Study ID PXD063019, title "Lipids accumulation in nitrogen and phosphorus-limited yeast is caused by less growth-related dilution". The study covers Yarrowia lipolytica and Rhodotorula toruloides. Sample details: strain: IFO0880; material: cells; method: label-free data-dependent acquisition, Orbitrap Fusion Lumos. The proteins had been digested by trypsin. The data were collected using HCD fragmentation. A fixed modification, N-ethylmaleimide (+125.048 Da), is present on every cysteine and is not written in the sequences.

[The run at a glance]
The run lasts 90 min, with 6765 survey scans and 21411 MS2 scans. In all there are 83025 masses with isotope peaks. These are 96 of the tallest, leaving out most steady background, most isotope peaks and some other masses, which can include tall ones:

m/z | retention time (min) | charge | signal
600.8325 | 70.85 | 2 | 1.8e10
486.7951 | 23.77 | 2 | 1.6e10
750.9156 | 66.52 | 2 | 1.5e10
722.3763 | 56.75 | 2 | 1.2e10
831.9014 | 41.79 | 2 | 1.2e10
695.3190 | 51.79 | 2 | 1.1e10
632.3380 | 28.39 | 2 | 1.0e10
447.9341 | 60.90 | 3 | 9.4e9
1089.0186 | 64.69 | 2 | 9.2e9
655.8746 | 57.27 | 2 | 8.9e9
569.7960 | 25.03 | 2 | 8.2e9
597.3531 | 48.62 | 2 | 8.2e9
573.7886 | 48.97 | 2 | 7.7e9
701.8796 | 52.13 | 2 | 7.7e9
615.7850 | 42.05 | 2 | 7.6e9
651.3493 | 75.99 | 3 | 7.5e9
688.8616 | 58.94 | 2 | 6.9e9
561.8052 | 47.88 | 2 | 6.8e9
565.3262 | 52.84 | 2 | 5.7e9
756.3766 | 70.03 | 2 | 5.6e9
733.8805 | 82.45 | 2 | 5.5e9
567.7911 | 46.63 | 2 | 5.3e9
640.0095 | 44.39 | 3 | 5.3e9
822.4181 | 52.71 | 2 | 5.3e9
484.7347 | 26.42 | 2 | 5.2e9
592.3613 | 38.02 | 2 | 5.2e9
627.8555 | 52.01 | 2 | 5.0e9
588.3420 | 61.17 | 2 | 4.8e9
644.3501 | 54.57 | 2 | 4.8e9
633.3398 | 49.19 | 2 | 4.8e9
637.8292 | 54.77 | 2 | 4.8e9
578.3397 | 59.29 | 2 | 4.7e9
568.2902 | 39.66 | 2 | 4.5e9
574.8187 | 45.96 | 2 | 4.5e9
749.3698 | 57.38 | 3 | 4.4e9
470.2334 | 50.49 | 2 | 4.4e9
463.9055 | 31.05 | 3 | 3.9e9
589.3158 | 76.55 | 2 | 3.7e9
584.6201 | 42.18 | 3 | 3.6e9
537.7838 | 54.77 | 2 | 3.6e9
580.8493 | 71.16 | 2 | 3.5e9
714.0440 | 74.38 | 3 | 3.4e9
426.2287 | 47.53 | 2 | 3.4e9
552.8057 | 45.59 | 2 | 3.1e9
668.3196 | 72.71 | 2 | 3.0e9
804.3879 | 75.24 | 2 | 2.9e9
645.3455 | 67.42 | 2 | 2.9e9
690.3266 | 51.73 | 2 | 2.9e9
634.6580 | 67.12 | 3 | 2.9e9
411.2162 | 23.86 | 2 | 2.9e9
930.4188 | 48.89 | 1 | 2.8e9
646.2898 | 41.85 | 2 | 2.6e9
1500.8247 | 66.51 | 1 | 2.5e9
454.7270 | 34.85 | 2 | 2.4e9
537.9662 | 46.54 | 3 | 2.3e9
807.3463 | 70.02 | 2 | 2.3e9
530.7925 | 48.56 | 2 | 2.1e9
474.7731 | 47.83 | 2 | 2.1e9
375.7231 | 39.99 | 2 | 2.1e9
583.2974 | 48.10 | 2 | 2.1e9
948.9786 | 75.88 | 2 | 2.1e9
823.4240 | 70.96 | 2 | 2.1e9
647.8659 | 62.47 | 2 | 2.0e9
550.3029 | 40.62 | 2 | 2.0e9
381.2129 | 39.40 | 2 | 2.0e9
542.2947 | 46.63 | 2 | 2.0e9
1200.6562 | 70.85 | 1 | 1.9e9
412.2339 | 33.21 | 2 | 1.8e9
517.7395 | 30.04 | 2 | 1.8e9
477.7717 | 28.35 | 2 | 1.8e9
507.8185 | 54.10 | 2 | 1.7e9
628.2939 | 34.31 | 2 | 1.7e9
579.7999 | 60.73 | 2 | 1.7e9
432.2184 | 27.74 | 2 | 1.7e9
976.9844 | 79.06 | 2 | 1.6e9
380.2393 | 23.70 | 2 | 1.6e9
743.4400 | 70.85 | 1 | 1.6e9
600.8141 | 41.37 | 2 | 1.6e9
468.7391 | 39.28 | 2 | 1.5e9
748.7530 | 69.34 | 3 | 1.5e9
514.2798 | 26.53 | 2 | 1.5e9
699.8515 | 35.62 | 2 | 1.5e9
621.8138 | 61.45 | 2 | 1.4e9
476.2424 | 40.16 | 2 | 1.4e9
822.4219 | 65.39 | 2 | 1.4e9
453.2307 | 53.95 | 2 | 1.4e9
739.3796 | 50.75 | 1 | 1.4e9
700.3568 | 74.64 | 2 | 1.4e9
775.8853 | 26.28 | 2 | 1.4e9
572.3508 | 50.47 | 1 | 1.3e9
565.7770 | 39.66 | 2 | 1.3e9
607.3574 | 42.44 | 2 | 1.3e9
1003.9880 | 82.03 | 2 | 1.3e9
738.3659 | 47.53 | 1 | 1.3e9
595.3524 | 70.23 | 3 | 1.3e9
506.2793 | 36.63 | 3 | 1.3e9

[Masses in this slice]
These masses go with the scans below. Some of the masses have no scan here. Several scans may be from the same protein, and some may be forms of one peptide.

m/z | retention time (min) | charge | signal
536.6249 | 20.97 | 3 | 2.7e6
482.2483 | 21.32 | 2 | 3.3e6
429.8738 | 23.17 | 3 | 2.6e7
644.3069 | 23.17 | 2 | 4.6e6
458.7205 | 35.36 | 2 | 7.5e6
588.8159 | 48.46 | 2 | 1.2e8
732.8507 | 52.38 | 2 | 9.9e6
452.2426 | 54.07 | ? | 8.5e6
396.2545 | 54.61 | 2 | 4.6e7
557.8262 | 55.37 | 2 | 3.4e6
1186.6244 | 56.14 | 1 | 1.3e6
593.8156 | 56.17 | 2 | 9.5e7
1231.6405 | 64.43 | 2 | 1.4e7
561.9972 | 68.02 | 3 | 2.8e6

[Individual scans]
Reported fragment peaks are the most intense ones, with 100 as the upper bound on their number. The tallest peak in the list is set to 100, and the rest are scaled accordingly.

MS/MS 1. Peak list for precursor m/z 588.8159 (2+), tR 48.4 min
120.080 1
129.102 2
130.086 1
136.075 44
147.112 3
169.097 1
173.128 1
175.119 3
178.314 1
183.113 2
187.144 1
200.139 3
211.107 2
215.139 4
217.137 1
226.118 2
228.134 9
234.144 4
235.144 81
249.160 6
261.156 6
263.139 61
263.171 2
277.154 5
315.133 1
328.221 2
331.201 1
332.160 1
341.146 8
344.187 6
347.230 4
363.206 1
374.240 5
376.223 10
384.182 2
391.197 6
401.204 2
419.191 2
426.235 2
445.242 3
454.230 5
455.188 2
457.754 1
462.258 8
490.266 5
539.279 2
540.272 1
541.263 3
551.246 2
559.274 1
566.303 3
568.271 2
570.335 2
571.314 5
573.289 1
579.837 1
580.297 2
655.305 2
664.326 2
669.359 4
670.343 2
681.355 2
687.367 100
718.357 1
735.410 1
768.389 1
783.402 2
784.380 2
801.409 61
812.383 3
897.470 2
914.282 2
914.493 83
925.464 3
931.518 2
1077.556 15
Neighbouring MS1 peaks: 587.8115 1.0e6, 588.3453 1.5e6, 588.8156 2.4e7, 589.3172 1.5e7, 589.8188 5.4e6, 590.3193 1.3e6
Match: VYLNPQDLSK (99%)
Protein: Ribosome production factor 2 homolog (FGENESH: predicted gene_7.414, A0A0K3CGS0)
Fragment assignments: y6 = 687.367, y8 = 914.493, a2 = 235.144, b2 = 263.139, y7 = 801.409, Y immonium = 136.075, y9 = 1077.556, b3 = 376.223, int LN = 228.134, int PQD = 341.146, y4 = 462.258, int YL-CO = 249.160, int YLN = 391.197, y6²⁺ = 344.187, int YL = 277.154, int PQDL = 454.230, b4 = 490.266, y3 = 347.230, y2 = 234.144, y6-H2O = 669.359, int LN-CO = 200.139, y1 = 147.112, int PQDLS = 541.263, y1-H2O = 129.102, y7-NH3 = 784.380, y8-NH3 = 897.470, int PQ = 226.118, precursor-NH3²⁺ = 580.297, int NPQD = 455.188, y7-H2O = 783.402, y9²⁺ = 539.279, y7²⁺ = 401.204, y6-NH3 = 670.343, y1-NH3 = 130.086, y5-NH3 = 573.289, y8²⁺ = 457.754

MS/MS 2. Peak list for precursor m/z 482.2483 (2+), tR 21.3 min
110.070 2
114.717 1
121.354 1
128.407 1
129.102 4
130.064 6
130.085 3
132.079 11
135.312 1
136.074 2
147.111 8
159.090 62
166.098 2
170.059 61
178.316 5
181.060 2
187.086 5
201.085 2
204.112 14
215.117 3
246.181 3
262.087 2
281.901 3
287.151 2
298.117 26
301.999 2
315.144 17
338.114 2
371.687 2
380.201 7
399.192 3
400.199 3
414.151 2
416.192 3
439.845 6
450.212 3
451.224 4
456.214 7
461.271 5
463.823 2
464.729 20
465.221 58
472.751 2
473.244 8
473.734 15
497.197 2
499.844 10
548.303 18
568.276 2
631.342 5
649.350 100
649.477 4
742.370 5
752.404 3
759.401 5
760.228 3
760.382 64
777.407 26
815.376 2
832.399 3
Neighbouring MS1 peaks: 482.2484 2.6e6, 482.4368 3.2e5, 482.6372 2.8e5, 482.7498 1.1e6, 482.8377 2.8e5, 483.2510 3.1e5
Match: WQTSGGTVK (99%)
Protein: BY PROTMAP: gi|342321011|gb|EGU12949.1| SNc domain-containing protein [Rhodotorula glutinis ATCC 204091] (FGENESH: predicted gene_5.489, A0A0K3CDT7)
Fragment assignments: y7 = 649.350, y8-NH3 = 760.382, W immonium = 159.090, y8 = 777.407, b2-NH3 = 298.117, y6 = 548.303, b2 = 315.144, precursor-NH3²⁺ = 473.734, precursor-H2O²⁺ = 473.244, y1 = 147.111, y8-H2O²⁺ = 380.201, y8-H2O = 759.401, y5 = 461.271, y7-H2O = 631.342, y1-H2O = 129.102, y2 = 246.181, b3 = 416.192, y1-NH3 = 130.085, a2 = 287.151

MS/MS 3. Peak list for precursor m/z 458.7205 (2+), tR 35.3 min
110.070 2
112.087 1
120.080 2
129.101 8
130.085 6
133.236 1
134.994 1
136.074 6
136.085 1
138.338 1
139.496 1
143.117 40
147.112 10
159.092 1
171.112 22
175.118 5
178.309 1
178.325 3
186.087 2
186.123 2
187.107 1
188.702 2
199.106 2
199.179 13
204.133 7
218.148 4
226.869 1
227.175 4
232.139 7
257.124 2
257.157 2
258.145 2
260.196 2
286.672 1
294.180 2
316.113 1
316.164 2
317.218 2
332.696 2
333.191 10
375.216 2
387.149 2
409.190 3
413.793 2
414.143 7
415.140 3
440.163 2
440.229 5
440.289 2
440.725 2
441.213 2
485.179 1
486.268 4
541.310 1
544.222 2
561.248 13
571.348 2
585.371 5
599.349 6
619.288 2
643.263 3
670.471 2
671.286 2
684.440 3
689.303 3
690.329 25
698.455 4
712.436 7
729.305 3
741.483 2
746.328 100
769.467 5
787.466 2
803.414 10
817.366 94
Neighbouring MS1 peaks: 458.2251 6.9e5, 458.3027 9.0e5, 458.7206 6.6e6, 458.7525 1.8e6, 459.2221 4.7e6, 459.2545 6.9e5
Match: VAGQCWK (99%)
Protein: 3-hydroxy-3-methylglutaryl coenzyme A reductase (AAT19DRAFT_9574, A0A2T0A2L5)
Fragment assignments: y5 = 746.328, y6 = 817.366, a2 = 143.117, b2 = 171.112, y3 = 561.248, y1 = 147.112, y2 = 333.191, y1-H2O = 129.101, int GQC = 414.143, y1-NH3 = 130.085, y5-NH3 = 729.305, y4 = 689.303, int CW = 415.140, y6²⁺ = 409.190, int GQ = 186.087, y2-NH3 = 316.164, int CW-CO = 387.149, y3-NH3 = 544.222, int AGQ = 257.124, int AGQC = 485.179, W immonium = 159.092

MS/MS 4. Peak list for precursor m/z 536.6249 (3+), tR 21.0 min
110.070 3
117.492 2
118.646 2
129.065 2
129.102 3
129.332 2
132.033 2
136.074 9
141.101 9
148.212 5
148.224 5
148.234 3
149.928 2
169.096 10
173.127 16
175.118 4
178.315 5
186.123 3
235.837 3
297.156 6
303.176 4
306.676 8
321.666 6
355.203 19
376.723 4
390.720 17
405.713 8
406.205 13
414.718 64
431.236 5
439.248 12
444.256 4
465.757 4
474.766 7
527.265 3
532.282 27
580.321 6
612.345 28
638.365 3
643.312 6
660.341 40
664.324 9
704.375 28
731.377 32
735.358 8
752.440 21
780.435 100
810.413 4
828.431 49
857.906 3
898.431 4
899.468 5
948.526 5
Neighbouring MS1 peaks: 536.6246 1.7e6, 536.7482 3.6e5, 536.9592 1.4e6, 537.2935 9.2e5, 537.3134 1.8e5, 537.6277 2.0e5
Match: SLSRPAPAPAQTQQR (99%)
Protein: BY PROTMAP: gi|472586790|gb|EMS24309.1| protein kinase Yak1 [Rhodosporidium toruloides NP11] gi|647398203|emb|CDR41875.1| RHTO0S06e07360g1_1 [Rhodosporidium toruloides] (FGENESH: predicted gene_3.474, A0A0K3CBZ9)
Fragment assignments: b8 = 780.435, y7²⁺ = 414.718, y7 = 828.431, y5 = 660.341, y6 = 731.377, b6 = 612.345, y13²⁺ = 704.375, y4 = 532.282, a8 = 752.440, b7²⁺ = 355.203, b8²⁺ = 390.720, a2 = 173.127, y7-NH3²⁺ = 406.205, b9²⁺ = 439.248, int PA = 169.096, int PA-CO = 141.101, y7-H2O²⁺ = 405.713, b6²⁺ = 306.676, b10²⁺ = 474.766, y5-NH3 = 643.312, int PAQ = 297.156, y5-H2O²⁺ = 321.666, b10 = 948.526, y3 = 431.236, y8 = 899.468, y1 = 175.118, b4 = 444.256, y7-H2O = 810.413, y2 = 303.176, b10-H2O²⁺ = 465.757

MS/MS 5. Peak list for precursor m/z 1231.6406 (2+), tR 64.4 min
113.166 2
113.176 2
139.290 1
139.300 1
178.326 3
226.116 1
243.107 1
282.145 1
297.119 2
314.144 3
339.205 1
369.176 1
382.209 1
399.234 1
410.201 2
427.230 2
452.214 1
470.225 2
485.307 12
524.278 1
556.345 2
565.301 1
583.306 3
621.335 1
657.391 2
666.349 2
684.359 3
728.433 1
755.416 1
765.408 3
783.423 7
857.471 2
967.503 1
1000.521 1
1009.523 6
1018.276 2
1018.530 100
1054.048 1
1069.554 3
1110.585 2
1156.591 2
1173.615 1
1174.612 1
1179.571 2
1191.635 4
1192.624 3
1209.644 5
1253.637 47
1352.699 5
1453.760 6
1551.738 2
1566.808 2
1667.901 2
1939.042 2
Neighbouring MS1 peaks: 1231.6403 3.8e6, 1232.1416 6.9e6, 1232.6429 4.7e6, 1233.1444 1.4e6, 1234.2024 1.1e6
Match: ALNGAPPSSTLTVPSPDEATAPQLK (99%)
Protein: 3-hydroxy-3-methylglutaryl coenzyme A reductase (AAT19DRAFT_9574, A0A2T0A2L5)
Fragment assignments: y20²⁺ = 1018.530, y12 = 1253.637, y4 = 485.307, y14 = 1453.760, b11 = 1009.523, b13 = 1209.644, y13 = 1352.699, b13-H2O = 1191.635, y10 = 1069.554, int PPSSTL = 583.306, b13-NH3 = 1192.624, b12 = 1110.585, y11 = 1156.591, y16 = 1667.901, b5-NH3 = 410.201, b5 = 427.230, y5 = 556.345, int PPSST = 470.225, y6 = 657.391, y8 = 857.471, a5 = 399.234, b3-NH3 = 282.145, int PQL = 339.205, y21²⁺ = 1054.048, b7 = 621.335, b6 = 524.278, int PQ = 226.116, int PPSS = 369.176, int NGA = 243.107, y7 = 728.433

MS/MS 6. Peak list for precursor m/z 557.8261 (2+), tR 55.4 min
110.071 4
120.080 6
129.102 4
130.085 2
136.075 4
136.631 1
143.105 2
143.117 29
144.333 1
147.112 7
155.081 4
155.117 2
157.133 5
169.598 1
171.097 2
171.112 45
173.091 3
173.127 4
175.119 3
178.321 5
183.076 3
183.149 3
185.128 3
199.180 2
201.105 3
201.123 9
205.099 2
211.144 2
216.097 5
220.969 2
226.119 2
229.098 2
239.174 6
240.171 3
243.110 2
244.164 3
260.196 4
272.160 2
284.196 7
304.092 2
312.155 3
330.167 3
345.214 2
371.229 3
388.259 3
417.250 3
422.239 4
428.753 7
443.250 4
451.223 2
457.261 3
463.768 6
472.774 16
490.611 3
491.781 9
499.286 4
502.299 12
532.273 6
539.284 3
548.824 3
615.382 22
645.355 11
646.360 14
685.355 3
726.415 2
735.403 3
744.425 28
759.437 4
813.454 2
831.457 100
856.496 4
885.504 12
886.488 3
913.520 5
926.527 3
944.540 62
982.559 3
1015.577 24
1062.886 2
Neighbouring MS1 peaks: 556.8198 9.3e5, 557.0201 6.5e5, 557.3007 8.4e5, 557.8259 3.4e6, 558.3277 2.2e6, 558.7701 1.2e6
Match: VALSELNQLK (99%)
Protein: Ribosome production factor 2 homolog (FGENESH: predicted gene_7.414, A0A0K3CGS0)
Fragment assignments: y7 = 831.457, y8 = 944.540, b2 = 171.112, a2 = 143.117, y6 = 744.425, y9 = 1015.577, y5 = 615.382, y8²⁺ = 472.774, y4 = 502.299, int LS = 201.123, y1 = 147.112, b3 = 284.196, y8-H2O²⁺ = 463.768, int AL-CO = 157.133, int LS-CO = 173.127, y1-H2O = 129.102, int LSEL = 443.250, y9-H2O²⁺ = 499.286, y2 = 260.196, y8-H2O = 926.527, int LSE = 330.167, precursor-H2O²⁺ = 548.824, int LSE-H2O = 312.155, y3 = 388.259, int AL = 185.128, b4 = 371.229, y6-H2O = 726.415, y1-NH3 = 130.085, int ALS = 272.160, int NQ = 243.110

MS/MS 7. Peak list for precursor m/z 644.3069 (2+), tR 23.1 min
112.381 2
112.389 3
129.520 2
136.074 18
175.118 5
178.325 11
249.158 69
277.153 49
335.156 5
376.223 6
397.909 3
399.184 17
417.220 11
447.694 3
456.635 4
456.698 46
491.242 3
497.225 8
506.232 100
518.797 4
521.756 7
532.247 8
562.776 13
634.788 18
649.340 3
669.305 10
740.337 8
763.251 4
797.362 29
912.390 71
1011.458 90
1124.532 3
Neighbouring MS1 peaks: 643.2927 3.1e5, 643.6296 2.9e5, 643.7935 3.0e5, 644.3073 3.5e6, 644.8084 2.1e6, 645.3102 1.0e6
Match: YIVN(+0.98)GAHDQNR (99%)
Protein: RHTO0S18e00474g1_1 (RHTO0S_18e00474g, A0A061BEP9)
Fragment assignments: y9²⁺ = 506.232, y9 = 1011.458, y8 = 912.390, a2 = 249.158, b2 = 277.153, y8²⁺ = 456.698, y7 = 797.362, Y immonium = 136.074, y7²⁺ = 399.184, y10²⁺ = 562.776, y3 = 417.220, y5 = 669.305, y6 = 740.337, y9-H2O²⁺ = 497.225, y4 = 532.247, b3 = 376.223, y1 = 175.118, y5²⁺ = 335.156, y10 = 1124.532, y8-H2O²⁺ = 447.694

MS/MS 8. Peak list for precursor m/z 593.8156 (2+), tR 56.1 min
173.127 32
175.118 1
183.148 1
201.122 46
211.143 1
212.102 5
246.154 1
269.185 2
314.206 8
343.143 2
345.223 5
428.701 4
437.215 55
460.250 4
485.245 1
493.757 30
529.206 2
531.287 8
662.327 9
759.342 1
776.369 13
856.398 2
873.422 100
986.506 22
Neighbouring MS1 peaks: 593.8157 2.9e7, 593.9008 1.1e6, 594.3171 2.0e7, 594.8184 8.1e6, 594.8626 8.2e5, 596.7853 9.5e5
Match: TVLPNMADVAR (99%)
Protein: RHTO0S18e00474g1_1 (RHTO0S_18e00474g, A0A061BEP9)
Fragment assignments: y8 = 873.422, y8²⁺ = 437.215, b2 = 201.122, a2 = 173.127, y9²⁺ = 493.757, y9 = 986.506, y7 = 776.369, y6 = 662.327, y5 = 531.287, b3 = 314.206, y3 = 345.223, int PN = 212.102, y4 = 460.250, y8-NH3²⁺ = 428.701, y8-NH3 = 856.398, int PNMAD = 529.206, int PNM = 343.143, y1 = 175.118, y9-NH3²⁺ = 485.245, y2 = 246.154, int LP = 211.143, int LP-CO = 183.148, y7-NH3 = 759.342

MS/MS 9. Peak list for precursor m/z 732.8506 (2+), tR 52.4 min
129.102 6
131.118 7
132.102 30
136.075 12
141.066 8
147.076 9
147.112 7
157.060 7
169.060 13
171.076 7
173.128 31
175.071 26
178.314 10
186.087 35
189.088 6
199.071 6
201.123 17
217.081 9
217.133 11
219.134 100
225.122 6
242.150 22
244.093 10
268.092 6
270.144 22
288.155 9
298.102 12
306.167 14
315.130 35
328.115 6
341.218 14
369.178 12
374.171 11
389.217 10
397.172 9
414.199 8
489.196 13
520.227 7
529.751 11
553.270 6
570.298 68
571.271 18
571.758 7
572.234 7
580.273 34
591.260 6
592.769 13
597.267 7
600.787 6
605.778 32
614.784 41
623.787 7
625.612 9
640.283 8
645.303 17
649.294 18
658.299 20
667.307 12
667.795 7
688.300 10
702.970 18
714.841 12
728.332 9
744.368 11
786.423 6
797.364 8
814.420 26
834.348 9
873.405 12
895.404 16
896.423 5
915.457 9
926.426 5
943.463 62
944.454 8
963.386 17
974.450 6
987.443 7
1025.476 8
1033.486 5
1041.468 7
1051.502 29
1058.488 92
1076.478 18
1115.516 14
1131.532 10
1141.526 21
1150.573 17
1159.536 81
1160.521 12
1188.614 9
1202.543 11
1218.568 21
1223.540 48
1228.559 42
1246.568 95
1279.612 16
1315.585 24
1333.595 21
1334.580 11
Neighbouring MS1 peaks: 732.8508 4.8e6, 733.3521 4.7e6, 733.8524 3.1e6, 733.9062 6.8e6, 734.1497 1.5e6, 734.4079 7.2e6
Match: ANEVRPFEDTSSL (99%)
Protein: Ribosome production factor 2 homolog (FGENESH: predicted gene_7.414, A0A0K3CGS0)
Fragment assignments: y2 = 219.134, b11 = 1246.568, b9 = 1058.488, b10 = 1159.536, b5 = 570.298, b8 = 943.463, b11-H2O = 1228.559, b11-H2O²⁺ = 614.784, b3 = 315.130, b2 = 186.087, b10²⁺ = 580.273, y1 = 132.102, y9 = 1051.502, b7 = 814.420, int SS = 175.071, b12-H2O = 1315.585, a11 = 1218.568, b12 = 1333.595, b10-H2O = 1141.526, b12-H2O²⁺ = 658.299, b10-H2O²⁺ = 571.271, y10 = 1150.573, y2-H2O = 201.123, y11 = 1279.612, y8 = 895.404, y3 = 306.167, b2-NH3 = 169.060, int PFED = 489.196, b12²⁺ = 667.307, b3-NH3 = 298.102, b9²⁺ = 529.751, int PFE = 374.171, int NE = 244.093, int SS-CO = 147.076, y3-H2O = 288.155, int DT = 217.081, b4-NH3 = 397.172, b4 = 414.199, b10-NH3²⁺ = 571.758, b11²⁺ = 623.787, int TS-H2O = 171.076, int SS-H2O = 157.060, b9-NH3 = 1041.468, b5-NH3 = 553.270, int TS = 189.088, int DT-H2O = 199.071, a7 = 786.423, y9-H2O = 1033.486

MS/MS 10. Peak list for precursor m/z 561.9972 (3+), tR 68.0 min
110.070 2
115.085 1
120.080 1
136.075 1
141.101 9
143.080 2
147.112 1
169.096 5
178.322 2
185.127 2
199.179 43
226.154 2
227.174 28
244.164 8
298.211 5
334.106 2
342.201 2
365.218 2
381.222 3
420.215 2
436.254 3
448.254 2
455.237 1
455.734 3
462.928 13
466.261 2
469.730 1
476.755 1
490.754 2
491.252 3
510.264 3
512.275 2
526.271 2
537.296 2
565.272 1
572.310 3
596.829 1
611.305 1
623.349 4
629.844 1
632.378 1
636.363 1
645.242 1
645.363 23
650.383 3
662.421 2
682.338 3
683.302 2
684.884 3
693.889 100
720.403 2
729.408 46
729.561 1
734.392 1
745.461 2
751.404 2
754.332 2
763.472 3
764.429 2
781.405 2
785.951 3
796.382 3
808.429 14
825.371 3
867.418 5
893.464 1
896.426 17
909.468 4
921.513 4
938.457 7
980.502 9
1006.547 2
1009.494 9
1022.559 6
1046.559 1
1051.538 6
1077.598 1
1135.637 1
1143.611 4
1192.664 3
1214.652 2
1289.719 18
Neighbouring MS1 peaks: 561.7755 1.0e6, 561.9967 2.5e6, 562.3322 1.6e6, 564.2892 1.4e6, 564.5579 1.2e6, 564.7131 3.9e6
Match: not identified

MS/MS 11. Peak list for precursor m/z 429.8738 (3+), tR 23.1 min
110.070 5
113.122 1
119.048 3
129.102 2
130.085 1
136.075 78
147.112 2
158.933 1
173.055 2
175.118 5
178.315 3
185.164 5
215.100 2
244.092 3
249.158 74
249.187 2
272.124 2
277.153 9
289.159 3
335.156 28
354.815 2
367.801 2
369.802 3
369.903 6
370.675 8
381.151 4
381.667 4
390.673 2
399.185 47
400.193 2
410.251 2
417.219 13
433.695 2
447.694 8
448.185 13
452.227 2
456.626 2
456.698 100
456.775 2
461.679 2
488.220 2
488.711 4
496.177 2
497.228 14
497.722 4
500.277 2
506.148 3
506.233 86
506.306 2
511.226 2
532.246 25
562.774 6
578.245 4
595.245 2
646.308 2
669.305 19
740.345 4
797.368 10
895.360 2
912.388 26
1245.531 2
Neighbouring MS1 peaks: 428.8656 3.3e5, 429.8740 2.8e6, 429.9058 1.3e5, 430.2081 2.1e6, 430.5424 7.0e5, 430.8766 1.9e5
The same neutral mass as scan 7, in a different charge state and at about the same time. The peaks in common include scan 7's y5²⁺, y6, y7, y7²⁺, y8, y8²⁺, y9²⁺ and y10²⁺.
Match: YIVN(+0.98)GAHDQNR (99%)
Protein: RHTO0S18e00474g1_1 (RHTO0S_18e00474g, A0A061BEP9)
Fragment assignments: y8²⁺ = 456.698, y9²⁺ = 506.233, Y immonium = 136.075, a2 = 249.158, y7²⁺ = 399.185, y5²⁺ = 335.156, y8 = 912.388, y4 = 532.246, y5 = 669.305, y9-H2O²⁺ = 497.228, y3 = 417.219, y8-NH3²⁺ = 448.185, y7 = 797.368, b2 = 277.153, y6²⁺ = 370.675, y8-H2O²⁺ = 447.694, y10²⁺ = 562.774, H immonium = 110.070, y1 = 175.118, int HDQ = 381.151, y6 = 740.345, y9-NH3²⁺ = 497.722, y2 = 289.159, int DQ = 244.092, y3-NH3 = 400.193, y8-NH3 = 895.360, int N(+0.98)G = 173.055, y7-NH3²⁺ = 390.673, int VN(+0.98) = 215.100, int VN(+0.98)G = 272.124

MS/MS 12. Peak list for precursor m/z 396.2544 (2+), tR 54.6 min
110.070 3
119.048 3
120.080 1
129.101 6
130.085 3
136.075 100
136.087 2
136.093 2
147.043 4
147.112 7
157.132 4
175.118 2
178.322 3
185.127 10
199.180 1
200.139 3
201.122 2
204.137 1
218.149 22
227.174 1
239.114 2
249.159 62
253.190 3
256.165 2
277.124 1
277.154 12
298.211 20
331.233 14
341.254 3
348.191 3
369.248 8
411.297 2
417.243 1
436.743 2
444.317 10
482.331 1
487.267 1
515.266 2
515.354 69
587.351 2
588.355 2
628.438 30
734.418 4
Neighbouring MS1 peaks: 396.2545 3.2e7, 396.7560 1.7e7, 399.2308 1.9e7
Match: YLALLAK (99%)
Protein: RHTO0S18e00474g1_1 (RHTO0S_18e00474g, A0A061BEP9)
Fragment assignments: Y immonium = 136.075, y5 = 515.354, a2 = 249.159, y6 = 628.438, y2 = 218.149, int LAL = 298.211, y3 = 331.233, b2 = 277.154, y4 = 444.317, int LA = 185.127, int ALLA = 369.248, y1 = 147.112, y1-H2O = 129.101, int LA-CO = 157.132, y1-NH3 = 130.085, b3 = 348.191, y2-H2O = 200.139, int LALL = 411.297, y2-NH3 = 201.122, int LL = 227.174, int LL-CO = 199.180

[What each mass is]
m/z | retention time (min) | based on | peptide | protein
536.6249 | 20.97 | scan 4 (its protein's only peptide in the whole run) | SLSRPAPAPAQTQQR | BY PROTMAP: gi|472586790|gb|EMS24309.1| protein kinase Yak1 [Rhodosporidium toruloides NP11] gi|647398203|emb|CDR41875.1| RHTO0S06e07360g1_1 [Rhodosporidium toruloides] (A0A0K3CBZ9) (rests on one peptide)
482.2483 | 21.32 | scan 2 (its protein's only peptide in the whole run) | WQTSGGTVK | BY PROTMAP: gi|342321011|gb|EGU12949.1| SNc domain-containing protein [Rhodotorula glutinis ATCC 204091] (A0A0K3CDT7) (rests on one peptide)
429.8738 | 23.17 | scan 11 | YIVN(+0.98)GAHDQNR | RHTO0S18e00474g1_1 (A0A061BEP9)
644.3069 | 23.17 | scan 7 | YIVN(+0.98)GAHDQNR | RHTO0S18e00474g1_1 (A0A061BEP9)
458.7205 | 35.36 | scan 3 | VAGQCWK | 3-hydroxy-3-methylglutaryl coenzyme A reductase (A0A2T0A2L5)
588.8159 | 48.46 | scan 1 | VYLNPQDLSK | Ribosome production factor 2 homolog (A0A0K3CGS0)
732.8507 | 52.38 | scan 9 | ANEVRPFEDTSSL | Ribosome production factor 2 homolog (A0A0K3CGS0)
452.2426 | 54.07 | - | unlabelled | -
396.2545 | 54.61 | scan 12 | YLALLAK | RHTO0S18e00474g1_1 (A0A061BEP9)
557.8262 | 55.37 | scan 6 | VALSELNQLK | Ribosome production factor 2 homolog (A0A0K3CGS0)
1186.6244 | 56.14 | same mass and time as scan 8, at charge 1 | TVLPNMADVAR | RHTO0S18e00474g1_1 (A0A061BEP9)
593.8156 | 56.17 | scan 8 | TVLPNMADVAR | RHTO0S18e00474g1_1 (A0A061BEP9)
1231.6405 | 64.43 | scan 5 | ALNGAPPSSTLTVPSPDEATAPQLK | 3-hydroxy-3-methylglutaryl coenzyme A reductase (A0A2T0A2L5)
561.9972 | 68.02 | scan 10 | unlabelled | -

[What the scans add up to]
- Scans 1, 6 and 9: 3 peptides of Ribosome production factor 2 homolog (FGENESH: predicted gene_7.414, A0A0K3CGS0). These scans cover residues 49-58, 68-80 and 323-332 of its 372 residues.
- Scans 3 and 5: 2 peptides of 3-hydroxy-3-methylglutaryl coenzyme A reductase (AAT19DRAFT_9574, A0A2T0A2L5). These scans cover residues 142-148 and 804-828 of its 1313 residues.
- Scans 7, 8, 11 and 12: 3 peptides of RHTO0S18e00474g1_1 (RHTO0S_18e00474g, A0A061BEP9). These scans cover residues 35-45, 75-85 and 304-310 of its 403 residues.